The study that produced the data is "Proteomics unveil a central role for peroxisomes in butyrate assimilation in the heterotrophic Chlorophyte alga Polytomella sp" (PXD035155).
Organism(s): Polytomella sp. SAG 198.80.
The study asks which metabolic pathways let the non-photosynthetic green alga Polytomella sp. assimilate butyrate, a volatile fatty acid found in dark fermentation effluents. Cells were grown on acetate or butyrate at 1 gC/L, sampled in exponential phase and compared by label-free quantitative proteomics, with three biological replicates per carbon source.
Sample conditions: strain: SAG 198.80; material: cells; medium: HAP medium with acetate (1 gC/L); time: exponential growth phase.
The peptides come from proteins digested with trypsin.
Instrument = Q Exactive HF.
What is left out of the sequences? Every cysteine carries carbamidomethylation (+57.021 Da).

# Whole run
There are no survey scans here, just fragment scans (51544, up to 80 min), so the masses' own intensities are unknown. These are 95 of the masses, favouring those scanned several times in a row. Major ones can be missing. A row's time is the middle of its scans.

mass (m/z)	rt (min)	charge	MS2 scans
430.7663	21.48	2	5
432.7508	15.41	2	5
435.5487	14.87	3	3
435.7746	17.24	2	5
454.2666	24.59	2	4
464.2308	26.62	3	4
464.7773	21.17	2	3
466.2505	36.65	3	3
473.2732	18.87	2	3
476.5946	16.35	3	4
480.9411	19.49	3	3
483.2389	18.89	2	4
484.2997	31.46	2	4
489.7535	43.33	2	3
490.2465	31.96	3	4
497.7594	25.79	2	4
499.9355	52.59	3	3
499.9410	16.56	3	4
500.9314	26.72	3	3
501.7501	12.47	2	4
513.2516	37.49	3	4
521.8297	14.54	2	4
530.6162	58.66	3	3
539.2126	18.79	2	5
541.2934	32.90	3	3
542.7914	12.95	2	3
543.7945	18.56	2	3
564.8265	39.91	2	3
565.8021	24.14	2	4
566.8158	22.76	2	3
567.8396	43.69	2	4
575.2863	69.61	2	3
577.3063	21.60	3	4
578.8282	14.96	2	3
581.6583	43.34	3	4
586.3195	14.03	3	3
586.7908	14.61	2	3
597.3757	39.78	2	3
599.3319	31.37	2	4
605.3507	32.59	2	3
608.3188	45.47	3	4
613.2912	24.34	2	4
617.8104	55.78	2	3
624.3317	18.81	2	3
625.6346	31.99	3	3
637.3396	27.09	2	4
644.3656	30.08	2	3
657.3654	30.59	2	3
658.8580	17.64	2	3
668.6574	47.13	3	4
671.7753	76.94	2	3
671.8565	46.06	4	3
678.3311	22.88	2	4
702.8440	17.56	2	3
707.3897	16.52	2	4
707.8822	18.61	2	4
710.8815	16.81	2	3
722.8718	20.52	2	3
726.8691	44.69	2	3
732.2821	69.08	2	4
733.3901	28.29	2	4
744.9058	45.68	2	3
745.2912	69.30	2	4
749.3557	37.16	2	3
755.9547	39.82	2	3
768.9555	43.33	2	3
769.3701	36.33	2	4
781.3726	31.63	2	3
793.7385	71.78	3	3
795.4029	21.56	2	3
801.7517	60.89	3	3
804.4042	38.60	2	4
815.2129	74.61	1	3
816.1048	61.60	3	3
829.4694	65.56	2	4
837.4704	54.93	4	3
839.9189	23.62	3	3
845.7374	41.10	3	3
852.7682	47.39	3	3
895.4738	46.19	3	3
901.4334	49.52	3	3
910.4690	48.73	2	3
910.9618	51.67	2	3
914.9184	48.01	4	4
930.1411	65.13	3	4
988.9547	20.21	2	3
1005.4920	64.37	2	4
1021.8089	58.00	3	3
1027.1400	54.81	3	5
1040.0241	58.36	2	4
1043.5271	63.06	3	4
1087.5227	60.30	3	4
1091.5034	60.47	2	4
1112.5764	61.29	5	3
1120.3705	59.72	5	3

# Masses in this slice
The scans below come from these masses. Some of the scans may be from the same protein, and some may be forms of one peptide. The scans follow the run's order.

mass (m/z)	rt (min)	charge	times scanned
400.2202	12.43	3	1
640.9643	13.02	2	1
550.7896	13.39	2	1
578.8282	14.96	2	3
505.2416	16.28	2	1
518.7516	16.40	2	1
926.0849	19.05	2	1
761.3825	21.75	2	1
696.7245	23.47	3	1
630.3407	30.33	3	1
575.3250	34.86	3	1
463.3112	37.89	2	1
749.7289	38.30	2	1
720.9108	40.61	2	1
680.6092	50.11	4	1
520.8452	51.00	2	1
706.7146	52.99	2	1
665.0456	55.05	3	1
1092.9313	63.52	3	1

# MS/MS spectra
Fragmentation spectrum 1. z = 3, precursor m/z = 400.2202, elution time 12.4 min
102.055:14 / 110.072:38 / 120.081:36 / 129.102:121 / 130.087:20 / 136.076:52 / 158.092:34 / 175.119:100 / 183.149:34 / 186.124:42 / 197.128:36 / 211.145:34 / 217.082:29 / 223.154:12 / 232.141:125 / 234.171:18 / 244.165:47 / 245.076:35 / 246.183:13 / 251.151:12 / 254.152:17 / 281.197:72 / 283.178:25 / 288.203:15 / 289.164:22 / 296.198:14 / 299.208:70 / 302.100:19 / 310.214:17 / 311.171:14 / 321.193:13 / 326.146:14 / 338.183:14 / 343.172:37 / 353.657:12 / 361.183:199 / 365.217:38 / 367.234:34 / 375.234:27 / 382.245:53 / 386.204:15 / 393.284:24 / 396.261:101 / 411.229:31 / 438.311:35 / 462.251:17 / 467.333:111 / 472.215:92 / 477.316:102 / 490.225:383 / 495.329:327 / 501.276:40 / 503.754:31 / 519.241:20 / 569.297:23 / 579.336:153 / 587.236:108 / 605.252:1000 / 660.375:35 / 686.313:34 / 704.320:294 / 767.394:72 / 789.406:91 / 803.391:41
Labelled peaks:
175.119,y1
232.141,y2
361.183,y3
490.225,y4
605.252,y5
704.320,y6
803.391,y7
186.124,b2
299.208,b3
396.261,b4
495.329,b5
158.092,y1-NH3
343.172,y3-H2O
472.215,y4-H2O
686.313,y6-H2O
281.197,b3-H2O
477.316,b5-H2O
411.229,b8-NH3²⁺
467.333,a5
183.149,LP-CO internal
197.128,PV internal
211.145,LP internal
217.082,DE-CO internal
245.076,DE internal
296.198,PVV internal
310.214,LPV internal
438.311,KLPV internal
102.055,E immonium
Putative IDs: {"GKLPVVDEEGR": "99%"}
From: Inosine-5'-monophosphate dehydrogenase (PPAR00522_LOCUS1861, A0A7S0UKQ8, Polytomella parva)

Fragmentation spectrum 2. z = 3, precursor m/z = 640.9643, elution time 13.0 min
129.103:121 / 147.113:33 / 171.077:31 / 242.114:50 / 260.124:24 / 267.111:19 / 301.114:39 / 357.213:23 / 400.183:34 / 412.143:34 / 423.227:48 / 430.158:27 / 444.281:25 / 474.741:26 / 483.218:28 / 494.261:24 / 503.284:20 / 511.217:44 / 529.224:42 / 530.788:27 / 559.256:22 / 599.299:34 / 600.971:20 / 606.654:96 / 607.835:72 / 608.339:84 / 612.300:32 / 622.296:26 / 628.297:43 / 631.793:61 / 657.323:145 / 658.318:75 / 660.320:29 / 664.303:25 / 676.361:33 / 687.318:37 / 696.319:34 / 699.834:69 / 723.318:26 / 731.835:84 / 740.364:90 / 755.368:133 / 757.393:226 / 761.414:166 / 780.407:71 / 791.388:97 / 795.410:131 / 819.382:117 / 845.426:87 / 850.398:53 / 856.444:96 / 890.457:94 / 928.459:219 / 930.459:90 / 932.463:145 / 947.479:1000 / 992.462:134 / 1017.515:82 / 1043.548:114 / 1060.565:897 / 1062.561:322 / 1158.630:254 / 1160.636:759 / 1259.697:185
Labelled peaks:
147.113,y1
423.227,y3
494.261,y4
740.364,y6
992.462,y8
631.793,y11²⁺
696.319,y12²⁺
731.835,y13²⁺
260.124,b3
129.103,y1-H2O
928.459,y8-CH4SO
687.318,y12-H2O²⁺
699.834,y13-CH4SO²⁺
723.318,y13-NH3²⁺
171.077,b2-H2O
242.114,b3-H2O
Putative IDs: {"TSAAQAEGNVHDM(ox)VAFEK": "90%"}
From: Inosine-5'-monophosphate dehydrogenase (PPAR00522_LOCUS1861, A0A7S0UKQ8, Polytomella parva)

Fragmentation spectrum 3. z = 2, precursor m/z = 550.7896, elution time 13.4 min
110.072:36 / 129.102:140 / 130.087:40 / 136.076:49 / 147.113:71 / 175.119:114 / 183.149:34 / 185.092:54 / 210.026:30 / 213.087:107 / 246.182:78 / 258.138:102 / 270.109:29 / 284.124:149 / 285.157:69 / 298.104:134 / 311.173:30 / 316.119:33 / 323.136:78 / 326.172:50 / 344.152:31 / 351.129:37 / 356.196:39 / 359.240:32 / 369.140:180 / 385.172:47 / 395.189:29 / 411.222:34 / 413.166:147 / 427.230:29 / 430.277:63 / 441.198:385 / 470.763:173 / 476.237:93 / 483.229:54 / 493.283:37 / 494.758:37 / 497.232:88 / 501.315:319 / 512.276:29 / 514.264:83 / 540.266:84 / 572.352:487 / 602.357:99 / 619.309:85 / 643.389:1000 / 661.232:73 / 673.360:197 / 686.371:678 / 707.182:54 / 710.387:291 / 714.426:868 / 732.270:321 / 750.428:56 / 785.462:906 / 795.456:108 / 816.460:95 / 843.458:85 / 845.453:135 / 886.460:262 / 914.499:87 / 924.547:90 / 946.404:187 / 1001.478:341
Labelled peaks:
175.119,y1
359.240,y3
430.277,y4
501.315,y5
572.352,y6
643.389,y7
714.426,y8
785.462,y9
914.499,y10
298.104,b3-H2O
369.140,b4-H2O
285.157,AAAA internal
Putative IDs: {"EGEAAAAAAIAR": "99%"}
From: 26S proteasome non-ATPase regulatory subunit 4 homolog (PPAR00522_LOCUS6014, A0A7S0UUQ9, Polytomella parva)

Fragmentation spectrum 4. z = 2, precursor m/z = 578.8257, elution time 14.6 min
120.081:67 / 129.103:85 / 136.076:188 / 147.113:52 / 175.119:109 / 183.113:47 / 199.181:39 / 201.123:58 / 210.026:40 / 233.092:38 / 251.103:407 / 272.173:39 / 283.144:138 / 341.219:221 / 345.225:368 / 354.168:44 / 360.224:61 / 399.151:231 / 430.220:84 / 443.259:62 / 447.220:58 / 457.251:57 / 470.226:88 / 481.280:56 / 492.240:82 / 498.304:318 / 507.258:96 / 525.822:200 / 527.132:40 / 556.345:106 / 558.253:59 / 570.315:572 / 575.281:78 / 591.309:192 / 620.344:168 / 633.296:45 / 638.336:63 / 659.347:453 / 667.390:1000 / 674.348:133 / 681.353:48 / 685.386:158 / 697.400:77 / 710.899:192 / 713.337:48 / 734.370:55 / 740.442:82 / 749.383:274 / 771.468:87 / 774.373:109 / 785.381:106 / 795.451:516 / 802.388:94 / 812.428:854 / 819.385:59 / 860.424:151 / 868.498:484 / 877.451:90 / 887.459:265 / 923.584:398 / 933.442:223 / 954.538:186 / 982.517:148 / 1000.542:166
Labelled peaks:
175.119,y1
345.225,y3
659.347,y7
774.373,y8
887.459,y9
1000.542,y10
498.304,b4
697.400,b7
812.428,b8
481.280,b4-NH3
570.315,prec-NH3²⁺
Putative IDs: {"RLIDAGADGLR": "99%"}
From: Inosine-5'-monophosphate dehydrogenase (PPAR00522_LOCUS1861, A0A7S0UKQ8, Polytomella parva)

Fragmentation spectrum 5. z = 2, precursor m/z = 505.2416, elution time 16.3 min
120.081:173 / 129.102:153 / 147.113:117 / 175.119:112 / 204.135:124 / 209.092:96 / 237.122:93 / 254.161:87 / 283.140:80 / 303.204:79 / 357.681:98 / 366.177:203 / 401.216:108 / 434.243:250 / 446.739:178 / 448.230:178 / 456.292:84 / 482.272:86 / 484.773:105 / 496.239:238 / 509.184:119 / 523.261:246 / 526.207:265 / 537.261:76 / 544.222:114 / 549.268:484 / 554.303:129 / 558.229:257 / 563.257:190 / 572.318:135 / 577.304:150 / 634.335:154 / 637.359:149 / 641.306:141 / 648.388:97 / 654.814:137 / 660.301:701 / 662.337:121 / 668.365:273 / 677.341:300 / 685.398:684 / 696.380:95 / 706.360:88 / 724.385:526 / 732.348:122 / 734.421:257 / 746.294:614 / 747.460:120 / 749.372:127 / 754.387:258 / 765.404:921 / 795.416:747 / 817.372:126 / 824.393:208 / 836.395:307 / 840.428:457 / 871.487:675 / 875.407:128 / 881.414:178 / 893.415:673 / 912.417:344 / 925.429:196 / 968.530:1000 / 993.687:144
Labelled peaks:
147.113,y1
303.204,y3
434.243,y4
549.268,y5
677.341,y6
824.393,y7
881.414,y8
129.102,y1-H2O
660.301,y6-NH3
558.229,b5-H2O
746.294,b7-H2O
496.239,prec-H2O²⁺
120.081,F immonium
Putative IDs: {"QGFQDMGVK": "99%"}
From: Inosine-5'-monophosphate dehydrogenase (PPAR00522_LOCUS1861, A0A7S0UKQ8, Polytomella parva)

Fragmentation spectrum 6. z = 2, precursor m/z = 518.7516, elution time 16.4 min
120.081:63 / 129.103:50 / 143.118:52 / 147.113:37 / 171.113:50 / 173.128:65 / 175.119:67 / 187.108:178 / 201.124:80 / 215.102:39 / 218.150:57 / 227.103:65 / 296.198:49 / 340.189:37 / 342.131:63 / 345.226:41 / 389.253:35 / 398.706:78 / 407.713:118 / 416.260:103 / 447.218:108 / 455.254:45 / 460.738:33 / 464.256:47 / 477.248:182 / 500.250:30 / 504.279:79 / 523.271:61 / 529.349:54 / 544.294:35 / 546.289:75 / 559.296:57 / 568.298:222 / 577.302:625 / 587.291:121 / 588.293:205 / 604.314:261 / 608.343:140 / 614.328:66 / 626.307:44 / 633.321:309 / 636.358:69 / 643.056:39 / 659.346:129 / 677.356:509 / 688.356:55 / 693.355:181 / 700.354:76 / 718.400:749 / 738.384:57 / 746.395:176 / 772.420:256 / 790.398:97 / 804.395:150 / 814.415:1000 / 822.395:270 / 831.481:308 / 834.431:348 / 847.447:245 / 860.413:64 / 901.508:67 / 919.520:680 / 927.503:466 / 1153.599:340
Labelled peaks:
147.113,y1
218.150,y2
447.218,y4
546.289,y5
693.355,y6
822.395,y7
215.102,b2
129.103,y1-H2O
201.124,y2-NH3
804.395,y7-H2O
187.108,a2
120.081,F immonium
Putative IDs: {"DVEFVNDAK": "90%"}
From: Inosine-5'-monophosphate dehydrogenase (PPAR00522_LOCUS1861, A0A7S0UKQ8, Polytomella parva)

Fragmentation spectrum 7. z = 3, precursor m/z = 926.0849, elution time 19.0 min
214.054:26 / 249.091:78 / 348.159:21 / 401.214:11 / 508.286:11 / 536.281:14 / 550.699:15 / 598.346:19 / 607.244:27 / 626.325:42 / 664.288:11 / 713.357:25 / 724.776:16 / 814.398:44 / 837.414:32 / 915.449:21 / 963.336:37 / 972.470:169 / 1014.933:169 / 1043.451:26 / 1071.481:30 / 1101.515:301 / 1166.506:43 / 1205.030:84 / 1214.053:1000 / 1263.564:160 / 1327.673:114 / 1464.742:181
Labelled peaks: nothing assigned
Putative IDs: no peptide assigned

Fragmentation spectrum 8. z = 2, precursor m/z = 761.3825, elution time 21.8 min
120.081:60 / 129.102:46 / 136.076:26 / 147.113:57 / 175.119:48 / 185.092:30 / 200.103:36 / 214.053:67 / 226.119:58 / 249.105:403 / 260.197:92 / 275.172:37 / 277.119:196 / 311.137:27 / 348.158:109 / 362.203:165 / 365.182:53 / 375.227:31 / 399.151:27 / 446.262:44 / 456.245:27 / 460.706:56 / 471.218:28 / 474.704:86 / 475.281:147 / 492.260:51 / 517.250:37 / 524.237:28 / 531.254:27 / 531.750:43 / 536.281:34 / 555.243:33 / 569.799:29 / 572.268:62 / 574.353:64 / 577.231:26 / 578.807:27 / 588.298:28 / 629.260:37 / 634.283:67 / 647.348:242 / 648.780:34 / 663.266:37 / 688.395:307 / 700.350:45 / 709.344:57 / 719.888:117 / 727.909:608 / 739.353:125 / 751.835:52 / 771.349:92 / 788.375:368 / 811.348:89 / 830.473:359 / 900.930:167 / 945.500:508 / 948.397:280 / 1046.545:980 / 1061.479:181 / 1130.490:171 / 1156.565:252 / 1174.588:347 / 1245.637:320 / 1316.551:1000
Labelled peaks:
147.113,y1
275.172,y3
362.203,y4
475.281,y5
574.353,y6
688.395,y7
830.473,y9
945.500,y10
1046.545,y11
1174.588,y12
1245.637,y13
277.119,b2
348.158,b3
948.397,b9
129.102,y1-H2O
578.807,y12-H2O²⁺
200.103,AQ internal
120.081,F immonium
Putative IDs: {"FEAQTDAANVISGAK": "99%"}
From: 26S proteasome non-ATPase regulatory subunit 4 homolog (PPAR00522_LOCUS6014, A0A7S0UUQ9, Polytomella parva)

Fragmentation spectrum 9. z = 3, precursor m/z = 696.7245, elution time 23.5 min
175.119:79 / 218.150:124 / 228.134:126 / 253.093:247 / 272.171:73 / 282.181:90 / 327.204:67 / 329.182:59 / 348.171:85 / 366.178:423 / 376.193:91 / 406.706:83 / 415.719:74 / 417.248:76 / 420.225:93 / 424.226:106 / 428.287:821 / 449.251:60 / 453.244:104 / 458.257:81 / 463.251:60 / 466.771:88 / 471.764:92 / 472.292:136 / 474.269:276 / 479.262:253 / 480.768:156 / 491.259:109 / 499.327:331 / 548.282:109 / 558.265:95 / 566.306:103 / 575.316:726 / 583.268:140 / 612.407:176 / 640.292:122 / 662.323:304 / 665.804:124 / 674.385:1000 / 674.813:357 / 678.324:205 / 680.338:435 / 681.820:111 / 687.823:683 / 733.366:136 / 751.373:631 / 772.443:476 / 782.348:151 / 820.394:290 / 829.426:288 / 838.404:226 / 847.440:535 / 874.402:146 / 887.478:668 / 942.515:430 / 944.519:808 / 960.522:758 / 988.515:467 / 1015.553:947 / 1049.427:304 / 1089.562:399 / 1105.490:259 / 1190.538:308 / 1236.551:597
Labelled peaks:
218.150,y2
417.248,y4
474.269,y5
575.316,y6
674.385,y7
944.519,y10
1015.553,y11
847.440,b7
424.226,b7²⁺
960.522,b8
480.768,b8²⁺
329.182,y3-NH3
829.426,b7-H2O
942.515,b8-H2O
471.764,b8-H2O²⁺
453.244,PNLQ internal
Putative IDs: {"EKHPNLQIIAGNVVTGAQAK": "99%"}
From: Inosine-5'-monophosphate dehydrogenase (PPAR00522_LOCUS1861, A0A7S0UKQ8, Polytomella parva)

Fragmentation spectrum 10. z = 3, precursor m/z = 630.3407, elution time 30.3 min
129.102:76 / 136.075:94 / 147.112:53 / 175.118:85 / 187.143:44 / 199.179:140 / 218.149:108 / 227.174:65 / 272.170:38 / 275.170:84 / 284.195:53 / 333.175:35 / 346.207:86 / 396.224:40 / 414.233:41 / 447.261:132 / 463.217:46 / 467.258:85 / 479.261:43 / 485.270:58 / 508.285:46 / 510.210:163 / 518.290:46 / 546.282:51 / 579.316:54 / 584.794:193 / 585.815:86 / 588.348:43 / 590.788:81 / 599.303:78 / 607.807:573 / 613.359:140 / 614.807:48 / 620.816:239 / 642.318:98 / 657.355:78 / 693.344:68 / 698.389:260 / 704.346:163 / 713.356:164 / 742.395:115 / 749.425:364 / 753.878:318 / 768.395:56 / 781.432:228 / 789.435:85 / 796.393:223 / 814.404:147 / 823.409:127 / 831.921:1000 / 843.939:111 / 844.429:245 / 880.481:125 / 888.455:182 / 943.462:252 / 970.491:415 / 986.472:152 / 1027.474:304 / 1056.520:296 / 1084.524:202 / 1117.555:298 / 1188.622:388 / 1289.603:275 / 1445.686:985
Against scan 6, the neutral mass is about 852.51 Da heavier. The peaks in common include that scan's y1, y2, y5 and y6.
Labelled peaks:
147.112,y1
218.149,y2
333.175,y3
546.282,y5
693.344,y6
704.346,y12²⁺
753.878,y13²⁺
831.921,y15²⁺
888.455,y16²⁺
227.174,b2
284.195,b3
129.102,y1-H2O
1289.603,y11-NH3
823.409,y15-NH3²⁺
199.179,a2
414.233,VVTN internal
Putative IDs: {"LLGVVTNRDVEFVNDAK": "99%"}
From: Inosine-5'-monophosphate dehydrogenase (PPAR00522_LOCUS1861, A0A7S0UKQ8, Polytomella parva)

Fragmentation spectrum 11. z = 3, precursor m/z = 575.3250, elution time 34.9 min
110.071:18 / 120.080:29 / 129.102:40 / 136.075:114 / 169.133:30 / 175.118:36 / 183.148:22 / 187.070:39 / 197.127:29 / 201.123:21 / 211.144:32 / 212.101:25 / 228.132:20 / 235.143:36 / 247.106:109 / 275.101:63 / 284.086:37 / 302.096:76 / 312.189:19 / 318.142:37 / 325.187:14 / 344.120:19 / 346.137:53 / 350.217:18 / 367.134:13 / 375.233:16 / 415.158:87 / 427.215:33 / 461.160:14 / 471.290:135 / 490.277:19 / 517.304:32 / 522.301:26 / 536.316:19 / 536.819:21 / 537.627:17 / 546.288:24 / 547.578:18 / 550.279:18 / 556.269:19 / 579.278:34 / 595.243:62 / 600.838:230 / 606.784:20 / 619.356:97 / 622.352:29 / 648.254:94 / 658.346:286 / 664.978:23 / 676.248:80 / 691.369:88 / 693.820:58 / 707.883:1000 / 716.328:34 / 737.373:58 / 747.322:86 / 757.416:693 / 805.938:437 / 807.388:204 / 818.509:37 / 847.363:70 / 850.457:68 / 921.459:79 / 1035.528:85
Labelled peaks:
175.118,y1
517.304,y5
536.316,y10²⁺
600.838,y11²⁺
658.346,y12²⁺
707.883,y13²⁺
757.416,y14²⁺
805.938,y15²⁺
537.627,y15³⁺
211.144,b2
546.288,b10-NH3²⁺
183.148,a2
169.133,PV-CO internal
187.070,EG internal
197.127,PV internal
536.819,y10²⁺ iso1
Putative IDs: {"LPVVDEEGRLVGLATR": "99%"}
From: Inosine-5'-monophosphate dehydrogenase (PPAR00522_LOCUS1861, A0A7S0UKQ8, Polytomella parva)

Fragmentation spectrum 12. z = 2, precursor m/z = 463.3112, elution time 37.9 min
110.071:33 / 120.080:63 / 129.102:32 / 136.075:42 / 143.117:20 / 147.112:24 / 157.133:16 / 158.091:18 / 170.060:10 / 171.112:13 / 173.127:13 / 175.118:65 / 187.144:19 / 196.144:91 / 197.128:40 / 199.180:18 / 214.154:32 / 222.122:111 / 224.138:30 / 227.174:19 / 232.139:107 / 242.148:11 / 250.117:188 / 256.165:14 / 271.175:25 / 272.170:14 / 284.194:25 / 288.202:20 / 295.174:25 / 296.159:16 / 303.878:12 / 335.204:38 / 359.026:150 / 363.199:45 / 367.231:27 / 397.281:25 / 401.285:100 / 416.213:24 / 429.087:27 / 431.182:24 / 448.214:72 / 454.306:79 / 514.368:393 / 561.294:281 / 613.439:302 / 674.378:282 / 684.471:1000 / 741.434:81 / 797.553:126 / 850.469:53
Labelled peaks:
175.118,y1
288.202,y2
401.285,y3
514.368,y4
613.439,y5
684.471,y6
797.553,y7
242.148,b2
158.091,y1-NH3
271.175,y2-NH3
224.138,b2-H2O
295.174,b3-H2O
296.159,b3-NH3
214.154,a2
454.306,prec-H2O²⁺
143.117,AV-CO internal
171.112,AV internal
199.180,LL-CO internal
227.174,LL internal
284.194,LAV internal
397.281,LAVL internal
Putative IDs: {"QLAVLLIR": "99%"}
From: Uncharacterized protein (PPAR00522_LOCUS20877, A0A7S0YSF8, Polytomella parva)

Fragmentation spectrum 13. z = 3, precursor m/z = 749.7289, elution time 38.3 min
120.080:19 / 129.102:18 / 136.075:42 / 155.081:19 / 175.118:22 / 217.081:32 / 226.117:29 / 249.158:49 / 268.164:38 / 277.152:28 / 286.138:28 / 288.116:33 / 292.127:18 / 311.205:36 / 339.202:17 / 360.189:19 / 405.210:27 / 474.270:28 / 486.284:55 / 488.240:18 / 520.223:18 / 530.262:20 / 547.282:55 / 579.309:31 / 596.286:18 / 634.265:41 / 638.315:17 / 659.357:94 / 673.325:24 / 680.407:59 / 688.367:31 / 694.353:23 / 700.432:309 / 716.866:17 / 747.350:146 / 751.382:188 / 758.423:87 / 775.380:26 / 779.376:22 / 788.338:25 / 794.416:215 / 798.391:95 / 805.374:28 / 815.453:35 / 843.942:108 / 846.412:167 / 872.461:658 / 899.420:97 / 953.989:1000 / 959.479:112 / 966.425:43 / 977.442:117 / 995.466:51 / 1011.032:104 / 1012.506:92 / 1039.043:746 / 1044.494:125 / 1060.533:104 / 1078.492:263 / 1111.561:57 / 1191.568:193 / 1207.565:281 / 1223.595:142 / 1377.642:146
Labelled peaks:
175.118,y1
700.432,y6
815.453,y7
486.284,y8²⁺
579.309,y10²⁺
694.353,y12²⁺
794.416,y14²⁺
843.942,y15²⁺
872.461,y16²⁺
953.989,y17²⁺
1039.043,y19²⁺
226.117,b3
339.202,b4
311.205,a4
155.081,PG internal
249.158,LY-CO internal
268.164,PGL internal
277.152,LY internal
136.075,Y immonium
Putative IDs: {"APGLYGVSLTEADRDPTLLTR at M+2": "99%"}
From: RNA helicase (PPAR00522_LOCUS1280, A0A7S0UNA4, Polytomella parva)

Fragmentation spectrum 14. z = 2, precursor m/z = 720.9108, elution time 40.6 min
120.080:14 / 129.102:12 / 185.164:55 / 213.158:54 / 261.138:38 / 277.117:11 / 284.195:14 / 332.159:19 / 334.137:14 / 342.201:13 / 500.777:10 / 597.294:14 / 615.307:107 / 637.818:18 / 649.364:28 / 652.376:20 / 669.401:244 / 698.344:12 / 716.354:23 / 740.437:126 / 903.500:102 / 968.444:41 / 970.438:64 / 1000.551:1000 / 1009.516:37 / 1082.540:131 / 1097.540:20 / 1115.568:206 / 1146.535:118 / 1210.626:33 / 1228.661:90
Labelled peaks:
669.401,y6
740.437,y7
903.500,y8
1000.551,y9
500.777,y9²⁺
1115.568,y10
1228.661,y11
213.158,b2
652.376,y6-NH3
185.164,a2
332.159,PYA internal
342.201,LLD internal
Putative IDs: {"VLLDPYAPLVQGR": "99%"}
From: Isoamylase-type starch debranching enzyme (A6XGT0, Polytomella parva)

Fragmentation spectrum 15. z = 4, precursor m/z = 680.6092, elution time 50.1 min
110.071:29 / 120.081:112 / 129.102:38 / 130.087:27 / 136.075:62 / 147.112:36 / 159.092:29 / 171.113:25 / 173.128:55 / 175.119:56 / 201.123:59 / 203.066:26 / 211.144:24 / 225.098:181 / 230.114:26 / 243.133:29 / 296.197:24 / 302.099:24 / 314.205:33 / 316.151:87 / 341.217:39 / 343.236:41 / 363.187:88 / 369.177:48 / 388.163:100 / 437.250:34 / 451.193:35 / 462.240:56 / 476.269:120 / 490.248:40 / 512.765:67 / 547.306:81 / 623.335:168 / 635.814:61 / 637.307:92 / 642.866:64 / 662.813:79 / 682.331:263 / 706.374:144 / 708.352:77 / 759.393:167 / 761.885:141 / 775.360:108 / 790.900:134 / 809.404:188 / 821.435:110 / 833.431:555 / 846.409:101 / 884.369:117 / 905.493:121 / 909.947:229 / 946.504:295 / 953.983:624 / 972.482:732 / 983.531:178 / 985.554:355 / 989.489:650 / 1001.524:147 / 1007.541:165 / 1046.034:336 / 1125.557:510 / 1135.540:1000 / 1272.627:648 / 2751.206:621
Labelled peaks:
175.119,y1
759.393,y6
512.765,y8²⁺
1125.557,y9
1272.627,y10
761.885,y12²⁺
953.983,y16²⁺
989.489,y17²⁺
1046.034,y18²⁺
203.066,b2
316.151,b3
909.947,y15-NH3²⁺
296.197,LLS-H2O internal
314.205,LLS internal
341.217,LIN internal
110.071,H immonium
120.081,F immonium
Putative IDs: {"SDLLSILAAQQGHIFTHQELINDR": "90%"}
From: Uncharacterized protein (PPAR00522_LOCUS1565, A0A7S0UKC5, Polytomella parva)

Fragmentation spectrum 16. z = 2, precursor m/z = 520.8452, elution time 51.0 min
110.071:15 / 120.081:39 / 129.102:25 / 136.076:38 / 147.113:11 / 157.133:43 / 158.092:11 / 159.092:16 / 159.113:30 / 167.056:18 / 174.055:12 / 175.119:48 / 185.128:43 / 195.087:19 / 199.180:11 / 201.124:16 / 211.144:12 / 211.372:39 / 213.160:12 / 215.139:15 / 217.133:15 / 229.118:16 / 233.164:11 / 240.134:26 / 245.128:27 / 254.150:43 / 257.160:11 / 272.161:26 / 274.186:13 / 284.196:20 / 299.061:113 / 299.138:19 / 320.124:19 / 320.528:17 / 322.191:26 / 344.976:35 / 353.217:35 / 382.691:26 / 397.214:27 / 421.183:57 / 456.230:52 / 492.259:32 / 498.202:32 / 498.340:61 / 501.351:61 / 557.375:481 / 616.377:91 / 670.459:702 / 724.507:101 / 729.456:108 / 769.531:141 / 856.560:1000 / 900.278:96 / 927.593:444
Labelled peaks:
175.119,y1
274.186,y2
557.375,y5
670.459,y6
769.531,y7
856.560,y8
927.593,y9
185.128,b2
272.161,b3
158.092,y1-NH3
257.160,y2-NH3
254.150,b3-H2O
353.217,b4-H2O
157.133,a2
213.160,VL internal
284.196,LGL internal
Putative IDs: {"LASVLGLLVR": "99%"}
From: Protein kinase domain-containing protein (PPAR00522_LOCUS12303, A0A7S0YL73, Polytomella parva)

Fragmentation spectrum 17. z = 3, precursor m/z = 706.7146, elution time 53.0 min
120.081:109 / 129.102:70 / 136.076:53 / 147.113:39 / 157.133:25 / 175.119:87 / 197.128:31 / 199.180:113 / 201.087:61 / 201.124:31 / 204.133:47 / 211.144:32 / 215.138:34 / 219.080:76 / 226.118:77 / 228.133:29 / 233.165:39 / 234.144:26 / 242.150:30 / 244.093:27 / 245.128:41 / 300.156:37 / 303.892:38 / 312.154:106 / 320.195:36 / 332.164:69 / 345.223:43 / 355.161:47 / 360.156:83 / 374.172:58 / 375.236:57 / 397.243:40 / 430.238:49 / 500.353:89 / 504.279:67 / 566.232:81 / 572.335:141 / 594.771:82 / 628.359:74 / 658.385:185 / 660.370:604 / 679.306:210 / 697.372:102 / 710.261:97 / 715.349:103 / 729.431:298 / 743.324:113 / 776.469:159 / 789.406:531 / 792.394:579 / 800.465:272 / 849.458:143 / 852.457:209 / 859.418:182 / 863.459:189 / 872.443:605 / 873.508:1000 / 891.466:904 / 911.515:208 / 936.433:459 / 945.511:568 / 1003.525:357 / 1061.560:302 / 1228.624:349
Labelled peaks:
175.119,y1
500.353,y4
776.469,y6
873.508,y7
244.093,b3
566.232,b7
679.306,b8
792.394,b9
891.466,b10
355.161,PQE internal
374.172,EPF internal
120.081,F immonium
Putative IDs: {"N(deam)GAGAGHLLVPQEPFELLVR": "85%"}
From: Dynamin stalk domain-containing protein (PPAR00522_LOCUS448, A0A7S0Y764, Polytomella parva)

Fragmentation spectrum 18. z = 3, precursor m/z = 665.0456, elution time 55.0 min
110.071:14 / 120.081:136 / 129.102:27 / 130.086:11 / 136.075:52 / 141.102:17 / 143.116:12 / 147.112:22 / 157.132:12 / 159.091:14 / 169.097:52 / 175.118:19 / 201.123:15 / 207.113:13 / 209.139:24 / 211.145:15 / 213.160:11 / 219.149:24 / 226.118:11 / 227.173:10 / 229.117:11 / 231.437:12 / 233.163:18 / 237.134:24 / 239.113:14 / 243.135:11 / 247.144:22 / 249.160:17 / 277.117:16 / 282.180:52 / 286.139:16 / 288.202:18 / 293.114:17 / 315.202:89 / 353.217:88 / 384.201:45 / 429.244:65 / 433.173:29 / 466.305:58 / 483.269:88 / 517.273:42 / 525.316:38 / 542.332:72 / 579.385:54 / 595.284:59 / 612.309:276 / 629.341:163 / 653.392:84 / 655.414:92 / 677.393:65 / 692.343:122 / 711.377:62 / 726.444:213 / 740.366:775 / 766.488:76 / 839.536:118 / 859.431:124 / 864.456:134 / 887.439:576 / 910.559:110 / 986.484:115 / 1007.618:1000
Labelled peaks:
147.112,y1
315.202,y3
429.244,y4
542.332,y5
655.414,y6
726.444,y7
839.536,y8
910.559,y9
1007.618,y10
237.134,b2
384.201,b3
483.269,b4
612.309,b5
740.366,b6
887.439,b7
129.102,y1-H2O
130.086,y1-NH3
201.123,y2-NH3
209.139,a2
141.102,PA-CO internal
169.097,PA internal
219.149,VF-CO internal
227.173,IL internal
229.117,VE internal
247.144,VF internal
282.180,PAI internal
353.217,PAIA internal
579.385,PAIAIL internal
110.071,H immonium
120.081,F immonium
Putative IDs: {"HVFVEQFVPAIAILNPAK": "99%"}
From: Dynamin stalk domain-containing protein (PPAR00522_LOCUS448, A0A7S0Y764, Polytomella parva)

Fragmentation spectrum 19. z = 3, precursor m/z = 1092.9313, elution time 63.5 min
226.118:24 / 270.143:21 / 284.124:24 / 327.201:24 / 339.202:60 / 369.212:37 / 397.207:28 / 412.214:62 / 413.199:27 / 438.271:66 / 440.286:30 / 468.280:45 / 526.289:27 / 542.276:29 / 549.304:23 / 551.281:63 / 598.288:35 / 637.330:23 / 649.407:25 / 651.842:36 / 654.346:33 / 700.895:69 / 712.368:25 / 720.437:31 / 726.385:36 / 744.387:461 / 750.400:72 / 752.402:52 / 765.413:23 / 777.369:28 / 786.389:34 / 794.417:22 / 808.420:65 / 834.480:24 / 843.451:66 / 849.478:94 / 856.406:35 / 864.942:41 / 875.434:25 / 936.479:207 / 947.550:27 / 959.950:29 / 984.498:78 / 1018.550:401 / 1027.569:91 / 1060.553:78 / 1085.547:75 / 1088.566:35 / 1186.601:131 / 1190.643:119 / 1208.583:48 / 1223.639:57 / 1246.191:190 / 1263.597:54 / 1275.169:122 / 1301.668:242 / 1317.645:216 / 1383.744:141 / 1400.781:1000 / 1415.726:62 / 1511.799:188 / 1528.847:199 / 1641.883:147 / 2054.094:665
Labelled peaks:
649.407,y5
720.437,y6
834.480,y7
947.550,y8
1190.643,y10
1400.781,y12
700.895,y12²⁺
1528.847,y13
2054.094,y18
1027.569,y18²⁺
1246.191,y22²⁺
786.389,b8
1223.639,b12
1383.744,y12-NH3
1511.799,y13-NH3
1018.550,y18-H2O²⁺
270.143,b3-H2O
226.118,QP internal
339.202,PQI internal
412.214,PSVQ internal
413.199,VPSE internal
438.271,PQIV internal
637.330,PSVQPQ internal
654.346,PSEVLQ internal
Putative IDs: {"STVSPSVQPQIVPSEVLQPLNEINAFLNKK": "90%"}
From: Large ribosomal subunit protein bL25 beta domain-containing protein (PPAR00522_LOCUS485, A0A7S0UMH9, Polytomella parva)

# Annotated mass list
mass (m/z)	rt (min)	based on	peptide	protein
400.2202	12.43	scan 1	GKLPVVDEEGR	Inosine-5'-monophosphate dehydrogenase (A0A7S0UKQ8)
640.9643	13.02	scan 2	TSAAQAEGNVHDM(ox)VAFEK	Inosine-5'-monophosphate dehydrogenase (A0A7S0UKQ8)
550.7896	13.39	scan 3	EGEAAAAAAIAR	26S proteasome non-ATPase regulatory subunit 4 homolog (A0A7S0UUQ9)
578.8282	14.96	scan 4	RLIDAGADGLR	Inosine-5'-monophosphate dehydrogenase (A0A7S0UKQ8)
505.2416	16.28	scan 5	QGFQDMGVK	Inosine-5'-monophosphate dehydrogenase (A0A7S0UKQ8)
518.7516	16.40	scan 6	DVEFVNDAK	Inosine-5'-monophosphate dehydrogenase (A0A7S0UKQ8)
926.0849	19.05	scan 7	unknown	-
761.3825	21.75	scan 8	FEAQTDAANVISGAK	26S proteasome non-ATPase regulatory subunit 4 homolog (A0A7S0UUQ9)
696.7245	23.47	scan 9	EKHPNLQIIAGNVVTGAQAK	Inosine-5'-monophosphate dehydrogenase (A0A7S0UKQ8)
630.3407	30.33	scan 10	LLGVVTNRDVEFVNDAK	Inosine-5'-monophosphate dehydrogenase (A0A7S0UKQ8)
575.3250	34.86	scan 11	LPVVDEEGRLVGLATR	Inosine-5'-monophosphate dehydrogenase (A0A7S0UKQ8)
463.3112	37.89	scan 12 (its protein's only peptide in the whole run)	QLAVLLIR	Uncharacterized protein (A0A7S0YSF8) (rests on one peptide)
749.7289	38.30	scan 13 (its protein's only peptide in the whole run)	APGLYGVSLTEADRDPTLLTR at M+2	RNA helicase (A0A7S0UNA4) (rests on one peptide)
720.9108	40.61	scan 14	VLLDPYAPLVQGR	Isoamylase-type starch debranching enzyme (A6XGT0)
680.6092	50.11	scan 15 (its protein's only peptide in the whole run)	SDLLSILAAQQGHIFTHQELINDR	Uncharacterized protein (A0A7S0UKC5) (rests on one peptide)
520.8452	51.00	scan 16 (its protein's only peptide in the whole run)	LASVLGLLVR	Protein kinase domain-containing protein (A0A7S0YL73) (rests on one peptide)
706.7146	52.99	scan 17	N(deam)GAGAGHLLVPQEPFELLVR	Dynamin stalk domain-containing protein (A0A7S0Y764)
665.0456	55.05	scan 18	HVFVEQFVPAIAILNPAK	Dynamin stalk domain-containing protein (A0A7S0Y764)
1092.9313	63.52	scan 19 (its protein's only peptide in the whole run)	STVSPSVQPQIVPSEVLQPLNEINAFLNKK	Large ribosomal subunit protein bL25 beta domain-containing protein (A0A7S0UMH9) (rests on one peptide)

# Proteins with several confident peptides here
- Scans 1, 2, 4, 5, 6, 9, 10 and 11: 8 peptides of Inosine-5'-monophosphate dehydrogenase (PPAR00522_LOCUS1861, A0A7S0UKQ8, Polytomella parva). These scans cover residues 147-163, 196-213, 284-314, 456-464 and 484-501 of its 504 residues.
- Scans 3 and 8: 2 peptides of 26S proteasome non-ATPase regulatory subunit 4 homolog (PPAR00522_LOCUS6014, A0A7S0UUQ9, Polytomella parva). These scans cover residues 24-38 and 236-247 of its 441 residues.
- Scans 17 and 18: 2 peptides of Dynamin stalk domain-containing protein (PPAR00522_LOCUS448, A0A7S0Y764, Polytomella parva). These scans cover residues 74-91 and 104-123 of its 221 residues.